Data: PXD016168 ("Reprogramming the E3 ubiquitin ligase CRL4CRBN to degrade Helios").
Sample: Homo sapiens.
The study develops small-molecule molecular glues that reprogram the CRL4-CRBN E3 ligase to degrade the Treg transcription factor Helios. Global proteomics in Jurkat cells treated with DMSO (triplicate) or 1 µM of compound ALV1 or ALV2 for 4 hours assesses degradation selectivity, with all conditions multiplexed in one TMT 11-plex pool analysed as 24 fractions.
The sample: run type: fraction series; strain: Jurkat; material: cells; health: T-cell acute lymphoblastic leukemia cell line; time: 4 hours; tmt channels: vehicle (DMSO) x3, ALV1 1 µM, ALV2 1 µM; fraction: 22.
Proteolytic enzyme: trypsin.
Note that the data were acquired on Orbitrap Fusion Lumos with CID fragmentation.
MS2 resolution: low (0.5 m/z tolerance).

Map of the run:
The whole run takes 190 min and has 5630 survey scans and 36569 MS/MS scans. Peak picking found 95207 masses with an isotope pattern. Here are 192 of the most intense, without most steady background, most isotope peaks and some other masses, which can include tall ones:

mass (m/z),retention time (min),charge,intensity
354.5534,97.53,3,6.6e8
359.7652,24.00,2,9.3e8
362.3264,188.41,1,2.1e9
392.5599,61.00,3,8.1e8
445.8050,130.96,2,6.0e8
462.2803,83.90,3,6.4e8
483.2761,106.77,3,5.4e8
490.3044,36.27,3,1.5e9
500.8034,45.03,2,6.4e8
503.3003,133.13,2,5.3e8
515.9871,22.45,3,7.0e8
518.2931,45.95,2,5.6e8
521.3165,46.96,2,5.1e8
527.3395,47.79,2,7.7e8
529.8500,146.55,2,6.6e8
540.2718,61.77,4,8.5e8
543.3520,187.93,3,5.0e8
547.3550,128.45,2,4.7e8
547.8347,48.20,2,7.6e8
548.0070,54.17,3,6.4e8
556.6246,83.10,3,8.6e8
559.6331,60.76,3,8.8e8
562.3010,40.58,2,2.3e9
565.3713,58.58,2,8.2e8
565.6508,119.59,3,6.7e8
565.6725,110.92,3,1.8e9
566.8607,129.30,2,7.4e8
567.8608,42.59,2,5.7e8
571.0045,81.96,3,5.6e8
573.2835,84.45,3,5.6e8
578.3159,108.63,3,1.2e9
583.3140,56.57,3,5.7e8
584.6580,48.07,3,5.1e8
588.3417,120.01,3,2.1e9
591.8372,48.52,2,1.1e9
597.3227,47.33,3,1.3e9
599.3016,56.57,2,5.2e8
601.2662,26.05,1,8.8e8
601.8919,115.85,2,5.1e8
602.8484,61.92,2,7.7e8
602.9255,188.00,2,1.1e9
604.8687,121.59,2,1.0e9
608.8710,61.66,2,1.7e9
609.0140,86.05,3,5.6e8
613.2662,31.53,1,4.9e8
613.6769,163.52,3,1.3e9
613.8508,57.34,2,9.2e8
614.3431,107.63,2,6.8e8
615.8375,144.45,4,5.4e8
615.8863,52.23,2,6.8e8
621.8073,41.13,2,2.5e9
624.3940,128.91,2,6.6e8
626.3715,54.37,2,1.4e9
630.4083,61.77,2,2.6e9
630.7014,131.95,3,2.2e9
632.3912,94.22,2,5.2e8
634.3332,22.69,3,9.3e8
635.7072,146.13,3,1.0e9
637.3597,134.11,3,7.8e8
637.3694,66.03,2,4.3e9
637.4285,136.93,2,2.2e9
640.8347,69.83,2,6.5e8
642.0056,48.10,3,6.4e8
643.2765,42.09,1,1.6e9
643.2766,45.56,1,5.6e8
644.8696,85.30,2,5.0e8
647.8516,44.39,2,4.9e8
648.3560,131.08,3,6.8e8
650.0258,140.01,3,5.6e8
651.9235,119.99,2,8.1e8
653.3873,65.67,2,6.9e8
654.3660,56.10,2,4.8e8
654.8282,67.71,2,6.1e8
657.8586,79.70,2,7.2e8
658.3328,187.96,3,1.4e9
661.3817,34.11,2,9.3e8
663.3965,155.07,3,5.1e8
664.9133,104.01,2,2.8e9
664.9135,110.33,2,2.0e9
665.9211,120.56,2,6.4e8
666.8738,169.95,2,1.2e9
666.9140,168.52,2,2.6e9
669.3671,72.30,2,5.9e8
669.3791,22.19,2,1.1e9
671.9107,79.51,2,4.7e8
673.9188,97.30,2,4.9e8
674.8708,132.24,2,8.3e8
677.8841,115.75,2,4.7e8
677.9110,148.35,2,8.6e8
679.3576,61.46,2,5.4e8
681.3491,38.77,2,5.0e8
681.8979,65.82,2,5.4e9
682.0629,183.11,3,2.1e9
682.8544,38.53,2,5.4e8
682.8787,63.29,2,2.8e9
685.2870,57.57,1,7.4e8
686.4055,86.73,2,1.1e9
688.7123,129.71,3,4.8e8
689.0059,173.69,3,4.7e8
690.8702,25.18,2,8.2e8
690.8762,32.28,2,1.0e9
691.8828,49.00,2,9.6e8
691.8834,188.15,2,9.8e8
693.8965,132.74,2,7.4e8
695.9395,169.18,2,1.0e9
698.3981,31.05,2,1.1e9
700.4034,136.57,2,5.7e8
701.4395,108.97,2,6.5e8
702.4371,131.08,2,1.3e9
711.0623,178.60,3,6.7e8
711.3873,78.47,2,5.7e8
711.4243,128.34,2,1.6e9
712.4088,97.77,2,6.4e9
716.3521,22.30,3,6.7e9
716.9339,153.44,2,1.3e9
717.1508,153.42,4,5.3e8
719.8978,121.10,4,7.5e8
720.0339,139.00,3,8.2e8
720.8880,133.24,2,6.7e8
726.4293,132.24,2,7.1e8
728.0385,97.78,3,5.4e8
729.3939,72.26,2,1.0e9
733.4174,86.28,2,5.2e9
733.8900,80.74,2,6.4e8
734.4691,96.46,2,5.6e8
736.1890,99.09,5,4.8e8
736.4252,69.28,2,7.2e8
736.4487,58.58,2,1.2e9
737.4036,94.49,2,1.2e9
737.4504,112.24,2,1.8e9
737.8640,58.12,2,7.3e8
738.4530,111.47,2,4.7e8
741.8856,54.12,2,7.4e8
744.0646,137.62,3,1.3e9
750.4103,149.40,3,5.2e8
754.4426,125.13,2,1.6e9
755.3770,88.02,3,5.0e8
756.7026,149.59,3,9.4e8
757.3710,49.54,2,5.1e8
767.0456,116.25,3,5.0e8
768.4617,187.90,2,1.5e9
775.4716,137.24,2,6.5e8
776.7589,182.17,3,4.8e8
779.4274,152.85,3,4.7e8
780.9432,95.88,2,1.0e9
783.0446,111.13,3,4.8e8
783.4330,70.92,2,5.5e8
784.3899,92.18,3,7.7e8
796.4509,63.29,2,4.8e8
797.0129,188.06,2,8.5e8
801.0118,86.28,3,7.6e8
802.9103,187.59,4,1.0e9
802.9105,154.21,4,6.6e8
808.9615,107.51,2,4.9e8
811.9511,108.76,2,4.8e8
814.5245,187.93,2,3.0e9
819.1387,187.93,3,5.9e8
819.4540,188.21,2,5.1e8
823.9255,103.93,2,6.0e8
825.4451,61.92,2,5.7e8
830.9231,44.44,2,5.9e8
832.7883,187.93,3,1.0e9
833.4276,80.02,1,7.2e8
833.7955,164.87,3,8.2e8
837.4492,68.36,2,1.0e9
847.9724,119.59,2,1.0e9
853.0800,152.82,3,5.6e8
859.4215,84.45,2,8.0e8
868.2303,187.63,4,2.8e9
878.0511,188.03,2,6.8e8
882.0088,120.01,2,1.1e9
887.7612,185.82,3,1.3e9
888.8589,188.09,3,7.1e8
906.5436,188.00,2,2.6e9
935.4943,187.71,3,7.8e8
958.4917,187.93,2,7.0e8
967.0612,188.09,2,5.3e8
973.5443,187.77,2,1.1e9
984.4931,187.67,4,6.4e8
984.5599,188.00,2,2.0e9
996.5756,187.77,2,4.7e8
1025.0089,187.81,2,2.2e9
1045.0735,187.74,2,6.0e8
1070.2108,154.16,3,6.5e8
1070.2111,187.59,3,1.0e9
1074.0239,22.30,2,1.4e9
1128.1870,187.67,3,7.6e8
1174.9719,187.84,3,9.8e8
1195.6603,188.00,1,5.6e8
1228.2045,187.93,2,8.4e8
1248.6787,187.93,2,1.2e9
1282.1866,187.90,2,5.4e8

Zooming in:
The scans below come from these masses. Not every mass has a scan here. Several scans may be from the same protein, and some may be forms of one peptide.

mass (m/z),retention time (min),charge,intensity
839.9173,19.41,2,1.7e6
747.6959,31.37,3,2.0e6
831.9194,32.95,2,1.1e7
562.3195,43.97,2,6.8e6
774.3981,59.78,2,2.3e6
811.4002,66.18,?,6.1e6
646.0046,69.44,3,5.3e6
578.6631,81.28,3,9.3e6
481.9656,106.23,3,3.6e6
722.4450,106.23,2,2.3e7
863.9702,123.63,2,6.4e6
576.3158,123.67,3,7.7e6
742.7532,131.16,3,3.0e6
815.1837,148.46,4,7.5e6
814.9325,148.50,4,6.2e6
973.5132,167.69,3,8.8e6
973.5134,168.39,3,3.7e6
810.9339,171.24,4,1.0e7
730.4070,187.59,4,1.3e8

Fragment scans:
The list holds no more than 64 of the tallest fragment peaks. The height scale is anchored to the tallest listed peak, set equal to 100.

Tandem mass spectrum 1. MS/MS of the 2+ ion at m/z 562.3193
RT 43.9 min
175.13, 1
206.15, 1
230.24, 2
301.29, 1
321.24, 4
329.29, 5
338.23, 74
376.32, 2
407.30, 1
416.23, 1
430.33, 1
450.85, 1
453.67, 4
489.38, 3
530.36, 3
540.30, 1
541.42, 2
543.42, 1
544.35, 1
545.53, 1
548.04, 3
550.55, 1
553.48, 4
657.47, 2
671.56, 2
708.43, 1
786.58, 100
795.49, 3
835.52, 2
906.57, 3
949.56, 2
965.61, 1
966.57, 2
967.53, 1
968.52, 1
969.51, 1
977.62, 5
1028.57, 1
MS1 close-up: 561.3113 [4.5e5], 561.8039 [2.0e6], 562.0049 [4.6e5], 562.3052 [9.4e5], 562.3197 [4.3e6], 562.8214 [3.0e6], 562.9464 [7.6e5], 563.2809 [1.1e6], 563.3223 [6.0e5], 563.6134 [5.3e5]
Assignments: 175.13 y1 +R, 338.23 y2 +Y, 795.49 y6, 329.29 b1 +[+229.1629]-V, 671.56 b4 +TLQ, 786.58 b5 +D, 949.56 b6 +Y, 321.24 y2-NH3, 553.48 parent-H2O 2+
Proposed peptide: [+229.1629]-VTLQDYR
Estimated confidence: almost certain
Source protein: Abscission/NoCut checkpoint regulator (ZFYVE19, Q96K21)

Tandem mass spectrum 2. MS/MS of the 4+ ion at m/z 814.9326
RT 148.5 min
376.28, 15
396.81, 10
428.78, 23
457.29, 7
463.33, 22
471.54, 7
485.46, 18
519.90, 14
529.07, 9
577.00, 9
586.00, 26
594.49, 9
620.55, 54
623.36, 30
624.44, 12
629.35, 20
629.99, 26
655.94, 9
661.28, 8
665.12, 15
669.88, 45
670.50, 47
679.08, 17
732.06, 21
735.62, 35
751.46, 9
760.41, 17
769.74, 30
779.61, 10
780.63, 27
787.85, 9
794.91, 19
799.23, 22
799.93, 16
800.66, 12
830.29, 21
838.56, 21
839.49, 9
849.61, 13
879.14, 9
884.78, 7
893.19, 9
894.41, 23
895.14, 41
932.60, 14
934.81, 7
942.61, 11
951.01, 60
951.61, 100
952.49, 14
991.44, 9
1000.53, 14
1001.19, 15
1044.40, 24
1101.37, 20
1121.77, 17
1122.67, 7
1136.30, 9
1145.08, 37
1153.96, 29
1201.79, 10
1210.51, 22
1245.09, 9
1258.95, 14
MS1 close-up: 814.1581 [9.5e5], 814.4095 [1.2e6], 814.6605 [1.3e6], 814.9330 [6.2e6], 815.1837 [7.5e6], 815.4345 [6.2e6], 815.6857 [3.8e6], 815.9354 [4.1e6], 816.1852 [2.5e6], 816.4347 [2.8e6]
Assignments: 376.28 y1 +K[+229.1629], 463.33 y2 +S, 623.36 y3 +C[+57.0215], 751.46 y4 +Q, 838.56 y5 +S, 951.61 y6 +L, 1121.77 y8 +GI, 780.63 y12 2+, 830.29 y13 2+ +V, 894.41 y14 2+ +E, 951.01 y15 2+ +I, 1044.40 y17 2+ +SV, 1101.37 y18 2+ +N, 1145.08 y19 2+ +S, 457.29 b2 +[+229.1629]-VQ, 594.49 b3 +H, 428.78 b5 2+ +M[+15.9949]D, 485.46 b6 2+ +L, 529.07 b7 2+ +S, 586.00 b8 2+ +N, 629.35 b9 2+ +S, 679.08 b10 2+ +V, 735.62 b11 2+ +I, 799.93 b12 2+ +E, 849.61 b13 2+ +V, 893.19 b14 2+ +S, 1153.96 b19 2+, 1210.51 b20 2+ +L, 1258.95 y21 2+ or y9, 624.44 y3 M+1, 839.49 y5 M+1, 952.49 y6 M+1, 1122.67 y8 M+1
Proposed peptide: [+229.1629]-VQHM[+15.9949]DLSNSVIEVSTLHGILSQC[+57.0215]SK[+229.1629]
Estimated confidence: almost certain
Source protein: S-phase kinase-associated protein 2 (SKP2, Q13309)

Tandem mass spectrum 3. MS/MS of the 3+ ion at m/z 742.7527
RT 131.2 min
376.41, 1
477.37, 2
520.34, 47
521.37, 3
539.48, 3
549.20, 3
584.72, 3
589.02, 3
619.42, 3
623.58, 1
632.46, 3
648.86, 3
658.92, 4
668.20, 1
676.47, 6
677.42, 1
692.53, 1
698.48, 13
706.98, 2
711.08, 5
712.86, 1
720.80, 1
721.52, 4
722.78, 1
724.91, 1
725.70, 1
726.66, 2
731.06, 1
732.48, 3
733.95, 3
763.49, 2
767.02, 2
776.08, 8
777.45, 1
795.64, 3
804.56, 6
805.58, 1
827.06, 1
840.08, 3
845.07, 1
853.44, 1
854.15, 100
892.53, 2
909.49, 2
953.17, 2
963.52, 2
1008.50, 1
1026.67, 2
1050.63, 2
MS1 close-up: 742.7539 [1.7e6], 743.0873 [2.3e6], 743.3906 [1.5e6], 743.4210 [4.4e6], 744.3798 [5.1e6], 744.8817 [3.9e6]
Assignments: 520.34 y4, 619.42 y5 +V, 676.47 y6 +G, 763.49 y7 +S, 892.53 y8 +E, 1050.63 y10 +SA, 539.48 b9 2+, 589.02 b10 2+ +V, 632.46 b11 2+ +S, 732.48 b13 2+ +AE, 776.08 b14 2+ +S, 804.56 b15 2+ +G, 854.15 b16 2+ +V, 1026.67 b19 2+ +PTF, 795.64 b15-H2O 2+, 521.37 y4 M+1, 677.42 y6 M+1
Proposed peptide: [+229.1629]-HIVIISGAGVSAESGVPTFR
Estimated confidence: almost certain
Source protein: NAD-dependent protein deacylase sirtuin-5, mitochondrial (SIRT5, Q9NXA8)

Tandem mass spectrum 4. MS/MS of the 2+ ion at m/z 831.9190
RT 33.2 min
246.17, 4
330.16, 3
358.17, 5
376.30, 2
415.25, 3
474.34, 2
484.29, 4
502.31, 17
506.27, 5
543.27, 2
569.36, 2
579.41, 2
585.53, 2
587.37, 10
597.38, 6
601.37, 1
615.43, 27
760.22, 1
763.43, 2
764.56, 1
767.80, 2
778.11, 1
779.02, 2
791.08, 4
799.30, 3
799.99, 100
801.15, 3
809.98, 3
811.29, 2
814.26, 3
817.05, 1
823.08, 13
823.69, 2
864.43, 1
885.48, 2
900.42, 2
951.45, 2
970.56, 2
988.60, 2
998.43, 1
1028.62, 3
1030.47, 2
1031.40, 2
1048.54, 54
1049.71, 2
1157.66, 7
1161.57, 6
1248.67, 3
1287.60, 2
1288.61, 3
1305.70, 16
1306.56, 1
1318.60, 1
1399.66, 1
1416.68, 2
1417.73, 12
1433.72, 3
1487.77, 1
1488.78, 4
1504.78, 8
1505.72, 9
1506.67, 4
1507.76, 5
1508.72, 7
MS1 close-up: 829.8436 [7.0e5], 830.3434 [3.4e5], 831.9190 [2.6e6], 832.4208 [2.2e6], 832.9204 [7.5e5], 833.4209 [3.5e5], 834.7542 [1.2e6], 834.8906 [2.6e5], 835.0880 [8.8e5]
Assignments: 246.17 y2 +AR, 506.27 y4 +ME, 763.43 y6 +QE, 1048.54 y9 +PST, 1161.57 y10 +I, 1248.67 y11 +S, 1305.70 y12 +G, 415.25 b2 +[+229.1629]-QG, 502.31 b3 +S, 615.43 b4 +I, 900.42 b7 +PST, 1028.62 b8 +Q, 1157.66 b9 +E, 1417.73 b11 +ME, 1488.78 b12 +A, 484.29 b3-H2O, 597.38 b4-H2O, 1399.66 b11-H2O, 330.16 a1, 474.34 a3, 587.37 a4, 823.08 parent-H2O 2+, 764.56 y6 M+1, 1049.71 y9 M+1, 1306.56 y12 M+1
Proposed peptide: [+229.1629]-QGSIPSTQEMEAR
Estimated confidence: almost certain
Source protein: Abscission/NoCut checkpoint regulator (ZFYVE19, Q96K21)

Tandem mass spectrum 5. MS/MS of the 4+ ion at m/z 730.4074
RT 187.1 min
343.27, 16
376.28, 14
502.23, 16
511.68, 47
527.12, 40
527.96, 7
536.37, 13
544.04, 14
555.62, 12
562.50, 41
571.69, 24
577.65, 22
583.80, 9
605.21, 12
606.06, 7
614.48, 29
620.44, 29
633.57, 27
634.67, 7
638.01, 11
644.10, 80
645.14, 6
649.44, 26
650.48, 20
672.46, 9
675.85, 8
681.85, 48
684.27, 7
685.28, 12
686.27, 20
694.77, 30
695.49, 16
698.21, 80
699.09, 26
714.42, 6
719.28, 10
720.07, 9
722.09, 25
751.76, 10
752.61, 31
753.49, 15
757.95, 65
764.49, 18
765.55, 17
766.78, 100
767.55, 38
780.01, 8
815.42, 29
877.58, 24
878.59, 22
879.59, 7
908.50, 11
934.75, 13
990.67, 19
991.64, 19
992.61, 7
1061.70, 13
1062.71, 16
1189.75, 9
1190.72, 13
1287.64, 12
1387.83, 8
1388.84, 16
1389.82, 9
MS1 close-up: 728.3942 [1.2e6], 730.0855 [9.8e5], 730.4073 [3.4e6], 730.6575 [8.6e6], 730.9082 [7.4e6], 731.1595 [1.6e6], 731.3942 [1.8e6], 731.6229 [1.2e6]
Assignments: 536.37 y4, 649.44 y5 +I, 764.49 y6 +D, 877.58 y7 +L, 990.67 y8 +L, 1061.70 y9 +A, 1189.75 y10 +Q, 1387.83 y12 +PT, 694.77 y12 2+, 780.01 y22 3+, 695.49 b4, 527.12 b8 2+, 555.62 b9 2+ +G, 605.21 b10 2+ +V, 633.57 b11 2+ +G, 698.21 b12 2+ +E, 766.78 b13 2+ +H, 511.68 b13 3+, 815.42 b14 2+ +P, 577.65 b15 3+ +T, 644.10 b17 3+ +QA, 681.85 b18 3+ +L, 719.28 b19 3+ +L, 1190.72 b10-H2O
Proposed peptide: [+229.1629]-RPVINAGDGVGEHPTQALLDIFTIR
Estimated confidence: almost certain
Source protein: Multifunctional protein CAD (CAD, P27708)

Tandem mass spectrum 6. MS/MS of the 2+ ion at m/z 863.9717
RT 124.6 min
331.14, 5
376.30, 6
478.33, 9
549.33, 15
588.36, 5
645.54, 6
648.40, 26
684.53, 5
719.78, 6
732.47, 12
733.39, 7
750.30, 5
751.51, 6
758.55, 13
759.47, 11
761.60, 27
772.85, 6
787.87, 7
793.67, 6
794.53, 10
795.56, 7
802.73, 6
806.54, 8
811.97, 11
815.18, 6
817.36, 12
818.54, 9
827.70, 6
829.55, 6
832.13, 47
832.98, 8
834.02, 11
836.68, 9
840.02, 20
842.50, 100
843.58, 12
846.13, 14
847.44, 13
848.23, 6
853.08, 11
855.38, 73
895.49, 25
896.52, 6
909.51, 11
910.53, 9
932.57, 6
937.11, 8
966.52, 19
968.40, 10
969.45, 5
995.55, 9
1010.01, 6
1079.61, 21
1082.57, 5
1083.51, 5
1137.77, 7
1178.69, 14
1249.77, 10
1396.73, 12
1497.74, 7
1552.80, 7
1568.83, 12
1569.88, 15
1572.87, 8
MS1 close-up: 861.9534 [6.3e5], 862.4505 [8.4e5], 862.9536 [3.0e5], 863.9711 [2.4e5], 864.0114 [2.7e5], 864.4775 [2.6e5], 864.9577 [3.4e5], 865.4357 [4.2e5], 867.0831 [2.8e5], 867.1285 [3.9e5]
Assignments: 645.54 y5, 732.47 y6 +S, 895.49 y7 +Y, 966.52 y8 +A, 1079.61 y9 +L, 1178.69 y10 +V, 1249.77 y11 +A, 1396.73 y12 +F, 331.14 b1 +[+229.1629]-T, 478.33 b2 +F, 549.33 b3 +A, 648.40 b4 +V, 761.60 b5 +L, 995.55 b7 +AY, 1082.57 b8 +S, 1552.80 b12, 855.38 parent-H2O 2+, 733.39 y6 M+1, 896.52 y7 M+1
Proposed peptide: [+229.1629]-TFAVLAYSNVQER
Estimated confidence: almost certain
Source protein: Protein cereblon (CRBN, Q96SW2)

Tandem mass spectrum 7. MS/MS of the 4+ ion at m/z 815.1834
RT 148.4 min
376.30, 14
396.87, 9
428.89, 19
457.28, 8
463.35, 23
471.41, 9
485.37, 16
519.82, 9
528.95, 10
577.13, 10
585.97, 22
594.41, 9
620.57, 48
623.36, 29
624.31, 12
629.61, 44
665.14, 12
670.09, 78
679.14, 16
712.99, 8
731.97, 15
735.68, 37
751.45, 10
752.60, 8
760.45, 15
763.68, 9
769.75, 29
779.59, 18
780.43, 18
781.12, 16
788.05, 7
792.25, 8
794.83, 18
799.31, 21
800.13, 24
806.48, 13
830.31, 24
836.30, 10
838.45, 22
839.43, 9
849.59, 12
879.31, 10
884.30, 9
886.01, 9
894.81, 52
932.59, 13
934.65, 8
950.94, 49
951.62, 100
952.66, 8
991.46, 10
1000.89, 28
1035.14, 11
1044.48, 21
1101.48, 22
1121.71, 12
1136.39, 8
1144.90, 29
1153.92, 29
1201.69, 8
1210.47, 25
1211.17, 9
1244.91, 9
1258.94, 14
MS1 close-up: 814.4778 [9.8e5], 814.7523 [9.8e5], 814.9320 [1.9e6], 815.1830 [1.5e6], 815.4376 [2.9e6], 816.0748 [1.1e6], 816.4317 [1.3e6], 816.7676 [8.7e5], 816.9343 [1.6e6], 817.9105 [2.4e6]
Assignments: 376.30 y1 +K[+229.1629], 463.35 y2 +S, 623.36 y3 +C[+57.0215], 751.45 y4 +Q, 838.45 y5 +S, 951.62 y6 +L, 1121.71 y8 +GI, 780.43 y12 2+, 894.81 y14 2+ +EV, 950.94 y15 2+ +I, 1000.89 y16 2+ +V, 1044.48 y17 2+ +S, 1101.48 y18 2+ +N, 457.28 b2 +[+229.1629]-VQ, 594.41 b3 +H, 428.89 b5 2+ +M[+15.9949]D, 485.37 b6 2+ +L, 528.95 b7 2+ +S, 585.97 b8 2+ +N, 629.61 b9 2+ +S, 679.14 b10 2+ +V, 735.68 b11 2+ +I, 800.13 b12 2+ +E, 849.59 b13 2+ +V, 712.99 b17 3+, 1153.92 b19 2+ +GI, 1210.47 b20 2+ +L, 1144.90 y19 2+ or b19-H2O 2+, 1258.94 y21 2+ or y9, 624.31 y3 M+1, 839.43 y5 M+1, 952.66 y6 M+1
Proposed peptide: [+229.1629]-VQHM[+15.9949]DLSNSVIEVSTLHGILSQC[+57.0215]SK[+229.1629] as its M+1 isotope
Estimated confidence: almost certain
Source protein: S-phase kinase-associated protein 2 (SKP2, Q13309)

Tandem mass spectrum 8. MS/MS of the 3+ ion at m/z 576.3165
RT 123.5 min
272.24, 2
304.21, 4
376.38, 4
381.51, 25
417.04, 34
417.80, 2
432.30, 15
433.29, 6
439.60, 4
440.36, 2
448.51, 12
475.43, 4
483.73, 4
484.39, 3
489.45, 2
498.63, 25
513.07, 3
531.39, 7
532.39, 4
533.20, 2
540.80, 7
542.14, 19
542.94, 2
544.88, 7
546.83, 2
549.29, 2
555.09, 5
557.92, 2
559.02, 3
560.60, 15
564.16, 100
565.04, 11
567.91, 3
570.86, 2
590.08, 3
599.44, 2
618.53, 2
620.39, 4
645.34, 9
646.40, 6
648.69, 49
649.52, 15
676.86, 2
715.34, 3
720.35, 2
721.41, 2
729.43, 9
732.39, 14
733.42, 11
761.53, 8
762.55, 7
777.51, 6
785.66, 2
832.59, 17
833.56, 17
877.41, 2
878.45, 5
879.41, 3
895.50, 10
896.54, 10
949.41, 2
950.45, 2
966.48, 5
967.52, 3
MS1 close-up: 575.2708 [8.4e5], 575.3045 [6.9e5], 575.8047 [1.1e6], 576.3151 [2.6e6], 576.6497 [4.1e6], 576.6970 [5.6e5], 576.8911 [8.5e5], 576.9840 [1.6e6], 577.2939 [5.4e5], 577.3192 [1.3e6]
Same neutral mass as scan 6, at another charge. Shared peaks include scan 6's b5, y5, y6, y7 and y8.
Assignments: 304.21 y2 +ER, 432.30 y3 +Q, 645.34 y5 +NV, 732.39 y6 +S, 895.50 y7 +Y, 448.51 y7 2+, 966.48 y8 +A, 761.53 b5, 381.51 b5 2+, 832.59 b6 +A, 417.04 b6 2+, 498.63 b7 2+ +Y, 542.14 b8 2+ +S, 648.69 b10 2+ +NV, 433.29 y3 M+1, 967.52 y8 M+1
Proposed peptide: [+229.1629]-TFAVLAYSNVQER
Estimated confidence: almost certain
Source protein: Protein cereblon (CRBN, Q96SW2)

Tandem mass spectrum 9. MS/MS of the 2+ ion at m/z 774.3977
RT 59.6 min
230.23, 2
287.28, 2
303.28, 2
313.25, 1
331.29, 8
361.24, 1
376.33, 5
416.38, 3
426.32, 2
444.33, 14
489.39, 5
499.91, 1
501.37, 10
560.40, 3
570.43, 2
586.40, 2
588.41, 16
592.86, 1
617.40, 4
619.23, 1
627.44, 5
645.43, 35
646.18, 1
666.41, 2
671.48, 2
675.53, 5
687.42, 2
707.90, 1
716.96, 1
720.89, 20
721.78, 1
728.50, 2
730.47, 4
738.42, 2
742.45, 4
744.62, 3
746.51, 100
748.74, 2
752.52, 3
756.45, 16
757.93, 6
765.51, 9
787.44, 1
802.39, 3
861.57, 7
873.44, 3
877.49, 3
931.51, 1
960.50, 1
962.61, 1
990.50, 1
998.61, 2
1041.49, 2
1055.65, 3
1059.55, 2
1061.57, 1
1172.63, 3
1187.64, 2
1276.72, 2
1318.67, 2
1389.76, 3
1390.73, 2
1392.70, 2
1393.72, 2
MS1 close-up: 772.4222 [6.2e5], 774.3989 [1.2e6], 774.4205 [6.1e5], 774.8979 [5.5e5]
Assignments: 671.48 y7, 1059.55 y10 +QME, 489.39 b2 +[+229.1629]-MQ, 617.40 b3 +Q, 877.49 b5 +ME, 990.50 b6 +L, 1061.57 b7 +A, 1276.72 b10 +SGA, 1041.49 y10-H2O, 730.47 b4-H2O, 765.51 parent-H2O 2+
Proposed peptide: [+229.1629]-MQQMELASGAPR
Estimated confidence: highly likely
Source protein: [F-actin]-monooxygenase MICAL3 (MICAL3, Q7RTP6)

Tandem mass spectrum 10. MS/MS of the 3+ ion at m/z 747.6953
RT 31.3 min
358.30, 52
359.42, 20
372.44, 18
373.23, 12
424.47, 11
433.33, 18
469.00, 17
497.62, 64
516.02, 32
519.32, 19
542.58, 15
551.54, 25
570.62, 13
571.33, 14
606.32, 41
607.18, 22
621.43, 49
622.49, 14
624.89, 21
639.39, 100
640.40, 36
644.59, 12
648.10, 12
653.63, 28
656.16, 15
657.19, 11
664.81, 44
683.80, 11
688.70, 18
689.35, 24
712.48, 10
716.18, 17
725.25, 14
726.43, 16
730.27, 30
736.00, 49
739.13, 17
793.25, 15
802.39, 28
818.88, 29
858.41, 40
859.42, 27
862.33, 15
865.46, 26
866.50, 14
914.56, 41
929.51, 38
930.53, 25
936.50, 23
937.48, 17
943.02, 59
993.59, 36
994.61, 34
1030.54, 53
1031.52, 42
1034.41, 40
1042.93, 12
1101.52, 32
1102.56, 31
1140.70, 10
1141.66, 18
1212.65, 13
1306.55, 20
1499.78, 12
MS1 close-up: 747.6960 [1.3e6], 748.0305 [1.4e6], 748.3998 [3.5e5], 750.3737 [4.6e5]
Assignments: 519.32 y4, 606.32 y5 +S, 372.44 y6 2+ +H, 858.41 y7 +D, 929.51 y8 +A, 1030.54 y9 +T, 516.02 y9 2+, 1101.52 y10 +A, 551.54 y10 2+, 624.89 y11 2+ +F, 653.63 y12 2+ +G, 688.70 y13 2+ +A, 358.30 b2 +[+229.1629]-GA, 639.39 b5 +PPS, 865.46 b7 +PE, 936.50 b8 +A, 993.59 b9 +G, 1140.70 b10 +F, 818.88 b15 2+, 862.33 b16 2+ +S, 1034.41 b19 2+ +SQE, 726.43 y6-NH3, 621.43 b5-H2O, 648.10 b12-H2O 2+, 622.49 b5-H2O M+1, 640.40 b5 M+1, 859.42 y7 M+1, 866.50 b7 M+1, 930.53 y8 M+1, 937.48 b8 M+1, 1031.52 y9 M+1
Proposed peptide: [+229.1629]-GAPPSPEAGFATADHSSQER
Estimated confidence: almost certain
Source protein: Coordinator of PRMT5 and differentiation stimulator (COPRS, Q9NQ92)

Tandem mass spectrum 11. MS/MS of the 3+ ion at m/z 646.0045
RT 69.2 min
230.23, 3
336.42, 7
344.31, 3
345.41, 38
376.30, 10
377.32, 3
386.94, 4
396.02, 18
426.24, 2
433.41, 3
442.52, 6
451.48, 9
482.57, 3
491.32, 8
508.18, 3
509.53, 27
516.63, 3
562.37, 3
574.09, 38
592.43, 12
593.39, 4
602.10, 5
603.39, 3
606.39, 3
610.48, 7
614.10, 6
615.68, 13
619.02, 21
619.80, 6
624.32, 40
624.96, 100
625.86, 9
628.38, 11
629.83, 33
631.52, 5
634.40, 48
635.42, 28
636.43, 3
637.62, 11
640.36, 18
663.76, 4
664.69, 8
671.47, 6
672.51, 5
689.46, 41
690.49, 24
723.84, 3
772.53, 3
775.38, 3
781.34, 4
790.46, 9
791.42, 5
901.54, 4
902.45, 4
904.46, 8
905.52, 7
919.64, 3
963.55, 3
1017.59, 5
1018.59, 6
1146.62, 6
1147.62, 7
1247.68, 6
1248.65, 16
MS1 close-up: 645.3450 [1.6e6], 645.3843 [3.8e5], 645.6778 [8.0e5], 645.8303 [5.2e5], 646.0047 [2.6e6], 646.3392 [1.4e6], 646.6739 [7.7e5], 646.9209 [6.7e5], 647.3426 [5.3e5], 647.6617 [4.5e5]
Assignments: 376.30 y1 +K[+229.1629], 491.32 y2 +D, 592.43 y3 +T, 689.46 y4 +P, 345.41 y4 2+, 790.46 y5 +T, 396.02 y5 2+, 919.64 y6 +E, 426.24 b2 +[+229.1629]-PV, 628.38 b4 +SD, 775.38 b5 +M[+15.9949], 904.46 b6 +E, 1017.59 b7 +L, 509.53 b7 2+, 1146.62 b8 +E, 574.09 b8 2+, 1247.68 b9 +T, 624.32 b9 2+, 671.47 y4-H2O, 901.54 y6-H2O, 451.48 y6-H2O 2+, 640.36 parent-H2O 3+, 377.32 y1 M+1, 593.39 y3 M+1, 690.49 y4 M+1, 791.42 y5 M+1
Proposed peptide: [+229.1629]-PVSDM[+15.9949]ELETPTDK[+229.1629]
Estimated confidence: almost certain
Source protein: Multifunctional protein CAD (CAD, P27708)

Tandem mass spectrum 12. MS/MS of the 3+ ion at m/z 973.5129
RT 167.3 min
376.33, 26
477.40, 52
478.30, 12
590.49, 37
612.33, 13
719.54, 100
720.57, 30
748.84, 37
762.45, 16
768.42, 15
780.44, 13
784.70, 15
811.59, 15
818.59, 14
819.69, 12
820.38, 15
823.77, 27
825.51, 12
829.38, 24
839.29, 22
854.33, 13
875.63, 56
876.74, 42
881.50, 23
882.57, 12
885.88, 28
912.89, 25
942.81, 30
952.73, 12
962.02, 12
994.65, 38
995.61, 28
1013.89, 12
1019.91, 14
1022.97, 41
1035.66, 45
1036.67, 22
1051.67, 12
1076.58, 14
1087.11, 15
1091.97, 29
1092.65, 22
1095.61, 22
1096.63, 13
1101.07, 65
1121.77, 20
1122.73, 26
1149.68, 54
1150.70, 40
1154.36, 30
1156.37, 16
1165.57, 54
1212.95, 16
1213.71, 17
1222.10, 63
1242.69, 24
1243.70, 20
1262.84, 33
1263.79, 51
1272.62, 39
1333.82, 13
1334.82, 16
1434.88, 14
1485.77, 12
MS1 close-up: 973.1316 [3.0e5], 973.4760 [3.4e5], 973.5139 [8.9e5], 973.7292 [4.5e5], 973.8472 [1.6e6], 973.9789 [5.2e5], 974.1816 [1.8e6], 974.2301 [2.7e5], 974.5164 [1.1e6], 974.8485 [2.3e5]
Assignments: 376.33 y1 +K[+229.1629], 477.40 y2 +T, 590.49 y3 +L, 719.54 y4 +E, 818.59 y5 +V, 875.63 y6 +G, 1035.66 y7 +C[+57.0215], 1149.68 y8 +N, 1262.84 y9 +L, 1333.82 y10 +A, 1434.88 y11 +T, 839.29 y14 2+ +GGQ, 912.89 y15 2+ +F, 1019.91 y17 2+ +LT, 1076.58 y18 2+ +L, 1154.36 y20 2+ +GV, 612.33 b5, 768.42 b7 +GV, 881.50 b8 +L, 994.65 b9 +L, 1095.61 b10 +T, 1242.69 b11 +F, 885.88 b17 2+, 942.81 b18 2+ +N, 1022.97 b19 2+ +C[+57.0215], 1222.10 b23 2+, 1272.62 b24 2+ +T, 784.70 b15-H2O 2+, 1156.37 b22-H2O 2+, 478.30 y2 M+1, 720.57 y4 M+1, 882.57 b8 M+1, 995.61 b9 M+1, 1036.67 y7 M+1, 1096.63 b10 M+1, 1150.70 y8 M+1, 1243.70 b11 M+1
Proposed peptide: NERPDGVLLTFGGQTALNC[+57.0215]GVELTK[+229.1629]
Estimated confidence: almost certain
Source protein: Multifunctional protein CAD (CAD, P27708)

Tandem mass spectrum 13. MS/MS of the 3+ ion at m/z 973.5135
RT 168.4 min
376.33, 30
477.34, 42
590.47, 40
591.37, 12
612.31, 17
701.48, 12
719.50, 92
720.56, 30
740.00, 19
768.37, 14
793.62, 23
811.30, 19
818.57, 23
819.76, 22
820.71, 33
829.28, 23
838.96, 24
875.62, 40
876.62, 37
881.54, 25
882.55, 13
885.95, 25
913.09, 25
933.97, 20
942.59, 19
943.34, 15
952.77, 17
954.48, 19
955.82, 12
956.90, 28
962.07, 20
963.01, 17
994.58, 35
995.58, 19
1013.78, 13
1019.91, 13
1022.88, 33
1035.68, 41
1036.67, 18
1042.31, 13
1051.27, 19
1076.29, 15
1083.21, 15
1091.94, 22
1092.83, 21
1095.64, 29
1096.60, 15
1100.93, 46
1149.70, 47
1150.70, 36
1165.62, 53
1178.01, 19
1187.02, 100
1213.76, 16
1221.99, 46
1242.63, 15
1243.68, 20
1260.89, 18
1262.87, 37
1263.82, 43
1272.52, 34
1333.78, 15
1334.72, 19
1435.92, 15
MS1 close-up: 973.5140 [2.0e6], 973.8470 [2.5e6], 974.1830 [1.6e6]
The same precursor as scan 12. Shared peaks include scan 12's y6, y7, y8, y9, y10, y14 2+, y17 2+ and y18 2+.
Assignments: 376.33 y1 +K[+229.1629], 477.34 y2 +T, 590.47 y3 +L, 719.50 y4 +E, 818.57 y5 +V, 875.62 y6 +G, 1035.68 y7 +C[+57.0215], 1149.70 y8 +N, 1262.87 y9 +L, 1333.78 y10 +A, 838.96 y14 2+, 1019.91 y17 2+ +LTF, 1076.29 y18 2+ +L, 612.31 b5, 768.37 b7 +GV, 881.54 b8 +L, 994.58 b9 +L, 1095.64 b10 +T, 1242.63 b11 +F, 793.62 b15 2+, 829.28 b16 2+ +A, 942.59 b18 2+ +LN, 1022.88 b19 2+ +C[+57.0215], 1051.27 b20 2+ +G, 1100.93 b21 2+ +V, 1221.99 b23 2+ +EL, 1272.52 b24 2+ +T, 701.48 y4-H2O, 1013.78 b19-H2O 2+, 1042.31 b20-H2O 2+, 591.37 y3 M+1, 720.56 y4 M+1, 882.55 b8 M+1, 995.58 b9 M+1, 1036.67 y7 M+1, 1096.60 b10 M+1, 1150.70 y8 M+1
Proposed peptide: NERPDGVLLTFGGQTALNC[+57.0215]GVELTK[+229.1629]
Estimated confidence: almost certain
Source protein: Multifunctional protein CAD (CAD, P27708)

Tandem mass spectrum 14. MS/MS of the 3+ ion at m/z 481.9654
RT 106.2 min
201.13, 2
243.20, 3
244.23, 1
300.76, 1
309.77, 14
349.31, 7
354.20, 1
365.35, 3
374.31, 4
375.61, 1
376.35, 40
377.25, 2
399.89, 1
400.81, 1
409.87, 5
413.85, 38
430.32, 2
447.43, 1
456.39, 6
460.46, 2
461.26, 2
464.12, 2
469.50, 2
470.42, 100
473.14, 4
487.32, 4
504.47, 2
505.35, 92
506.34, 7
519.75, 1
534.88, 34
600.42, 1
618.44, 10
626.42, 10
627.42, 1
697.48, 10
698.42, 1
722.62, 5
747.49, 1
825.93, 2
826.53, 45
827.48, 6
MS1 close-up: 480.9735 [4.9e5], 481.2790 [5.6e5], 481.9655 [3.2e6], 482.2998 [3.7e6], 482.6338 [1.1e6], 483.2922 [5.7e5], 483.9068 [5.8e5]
Assignments: 376.35 y1 +K[+229.1629], 505.35 y2 +E, 618.44 y3 +I, 309.77 y3 2+, 747.49 y4 +E, 374.31 y4 2+, 409.87 y5 2+ +A, 626.42 b4, 697.48 b5 +A, 349.31 b5 2+, 826.53 b6 +E, 413.85 b6 2+, 470.42 b7 2+ +I, 534.88 b8 2+ +E, 487.32 y2-H2O, 365.35 y4-H2O 2+, 377.25 y1 M+1, 506.34 y2 M+1, 627.42 b4 M+1, 698.42 b5 M+1, 827.48 b6 M+1
Proposed peptide: [+229.1629]-SLPVAEIEK[+229.1629]
Estimated confidence: almost certain
Source protein: ADP-ribosylation factor-like protein 4C (ARL4C, P56559)

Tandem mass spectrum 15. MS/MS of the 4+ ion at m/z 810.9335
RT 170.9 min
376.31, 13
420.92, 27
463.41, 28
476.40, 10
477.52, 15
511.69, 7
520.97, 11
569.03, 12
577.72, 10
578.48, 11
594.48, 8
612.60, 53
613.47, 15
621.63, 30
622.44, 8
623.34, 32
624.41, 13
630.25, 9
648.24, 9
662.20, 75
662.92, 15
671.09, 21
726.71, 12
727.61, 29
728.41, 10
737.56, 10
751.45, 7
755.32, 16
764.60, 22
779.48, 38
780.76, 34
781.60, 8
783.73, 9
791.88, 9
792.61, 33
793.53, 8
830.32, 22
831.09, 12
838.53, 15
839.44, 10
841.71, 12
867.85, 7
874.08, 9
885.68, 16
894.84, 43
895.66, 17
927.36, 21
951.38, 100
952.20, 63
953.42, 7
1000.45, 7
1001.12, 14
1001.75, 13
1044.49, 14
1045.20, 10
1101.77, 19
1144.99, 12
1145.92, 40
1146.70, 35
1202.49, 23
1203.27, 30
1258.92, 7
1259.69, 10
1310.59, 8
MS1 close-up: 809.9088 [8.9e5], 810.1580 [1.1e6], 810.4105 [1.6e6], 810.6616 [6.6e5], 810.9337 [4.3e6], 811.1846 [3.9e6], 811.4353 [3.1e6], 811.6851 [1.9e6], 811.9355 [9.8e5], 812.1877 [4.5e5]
Compared with scan 2, the neutral mass is about 16.00 Da lighter. The peaks in common include that scan's y3, y4, y5, y12 2+, y13 2+, y14 2+, y17 2+ and y19 2+. Shifted by that mass, divided by the ion's charge: that scan's b5 2+ to 420.92, b6 2+ to 477.52, b8 2+ to 577.72, b9 2+ to 621.63, b10 2+ to 671.09.
Assignments: 376.31 y1 +K[+229.1629], 463.41 y2 +S, 623.34 y3 +C[+57.0215], 751.45 y4 +Q, 838.53 y5 +S, 476.40 y6 2+ +L, 780.76 y12 2+, 830.32 y13 2+ +V, 894.84 y14 2+ +E, 1000.45 y16 2+ +VI, 1044.49 y17 2+ +S, 1144.99 y19 2+ +SN, 594.48 b3 +[+229.1629]-VQH, 420.92 b5 2+ +MD, 477.52 b6 2+ +L, 577.72 b8 2+ +SN, 621.63 b9 2+ +S, 671.09 b10 2+ +V, 727.61 b11 2+ +I, 791.88 b12 2+ +E, 841.71 b13 2+ +V, 1145.92 b19 2+, 1202.49 b20 2+ +L, 520.97 b7 2+ or y12 3+, 951.38 y6 or y15 2+, 624.41 y3 M+1, 839.44 y5 M+1
Proposed peptide: [+229.1629]-VQHMDLSNSVIEVSTLHGILSQC[+57.0215]SK[+229.1629]
Estimated confidence: almost certain
Source protein: S-phase kinase-associated protein 2 (SKP2, Q13309)

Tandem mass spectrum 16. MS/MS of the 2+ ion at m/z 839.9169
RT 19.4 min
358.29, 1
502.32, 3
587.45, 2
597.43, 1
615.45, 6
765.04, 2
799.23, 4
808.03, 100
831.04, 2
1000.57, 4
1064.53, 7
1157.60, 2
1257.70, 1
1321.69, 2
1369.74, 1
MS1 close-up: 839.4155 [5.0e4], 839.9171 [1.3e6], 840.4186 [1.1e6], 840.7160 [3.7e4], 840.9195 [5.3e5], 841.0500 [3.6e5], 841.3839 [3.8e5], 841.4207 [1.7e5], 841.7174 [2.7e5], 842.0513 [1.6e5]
Against scan 4, this peptide measures about 16.00 Da heavier. Shared peaks include that scan's b3, b4 and b9. Shifted by that mass: that scan's y9 to 1064.53, y12 to 1321.69.
Assignments: 1064.53 y9, 1321.69 y12 +GSI, 502.32 b3 +[+229.1629]-QGS, 615.45 b4 +I, 1157.60 b9, 597.43 b4-H2O, 587.45 a4, 1000.57 a8
Proposed peptide: [+229.1629]-QGSIPSTQEM[+15.9949]EAR
Estimated confidence: highly likely
Source protein: Abscission/NoCut checkpoint regulator (ZFYVE19, Q96K21)

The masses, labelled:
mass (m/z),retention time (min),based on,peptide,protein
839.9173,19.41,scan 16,[+229.1629]-QGSIPSTQEM[+15.9949]EAR,ZFYVE19
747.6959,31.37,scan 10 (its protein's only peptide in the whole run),[+229.1629]-GAPPSPEAGFATADHSSQER,COPRS (rests on one peptide)
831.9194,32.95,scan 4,[+229.1629]-QGSIPSTQEMEAR,ZFYVE19
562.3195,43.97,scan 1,[+229.1629]-VTLQDYR,ZFYVE19
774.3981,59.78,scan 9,[+229.1629]-MQQMELASGAPR,MICAL3
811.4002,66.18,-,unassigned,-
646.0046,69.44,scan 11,[+229.1629]-PVSDM[+15.9949]ELETPTDK[+229.1629],CAD
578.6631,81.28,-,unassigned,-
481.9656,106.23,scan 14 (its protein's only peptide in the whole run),[+229.1629]-SLPVAEIEK[+229.1629],ARL4C (rests on one peptide)
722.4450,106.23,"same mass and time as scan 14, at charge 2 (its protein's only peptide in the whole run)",[+229.1629]-SLPVAEIEK[+229.1629],ARL4C (rests on one peptide)
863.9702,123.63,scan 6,[+229.1629]-TFAVLAYSNVQER,CRBN
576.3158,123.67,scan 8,[+229.1629]-TFAVLAYSNVQER,CRBN
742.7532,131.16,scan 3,[+229.1629]-HIVIISGAGVSAESGVPTFR,SIRT5
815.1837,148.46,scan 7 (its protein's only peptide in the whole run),[+229.1629]-VQHM[+15.9949]DLSNSVIEVSTLHGILSQC[+57.0215]SK[+229.1629] as its M+1 isotope,SKP2 (rests on one peptide)
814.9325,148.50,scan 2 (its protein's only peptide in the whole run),[+229.1629]-VQHM[+15.9949]DLSNSVIEVSTLHGILSQC[+57.0215]SK[+229.1629],SKP2 (rests on one peptide)
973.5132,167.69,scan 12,NERPDGVLLTFGGQTALNC[+57.0215]GVELTK[+229.1629],CAD
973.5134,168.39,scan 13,NERPDGVLLTFGGQTALNC[+57.0215]GVELTK[+229.1629],CAD
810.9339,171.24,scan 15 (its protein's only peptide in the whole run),[+229.1629]-VQHMDLSNSVIEVSTLHGILSQC[+57.0215]SK[+229.1629],SKP2 (rests on one peptide)
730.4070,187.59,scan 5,[+229.1629]-RPVINAGDGVGEHPTQALLDIFTIR,CAD

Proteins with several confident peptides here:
- Scans 1, 4 and 16: 2 peptides of Abscission/NoCut checkpoint regulator (ZFYVE19, Q96K21). These scans cover residues 211-223 and 344-350 of its 471 residues.
- Scans 5, 11, 12 and 13: 3 peptides of Multifunctional protein CAD (CAD, P27708). These scans cover residues 466-490, 796-808 and 2040-2064 of its 2225 residues.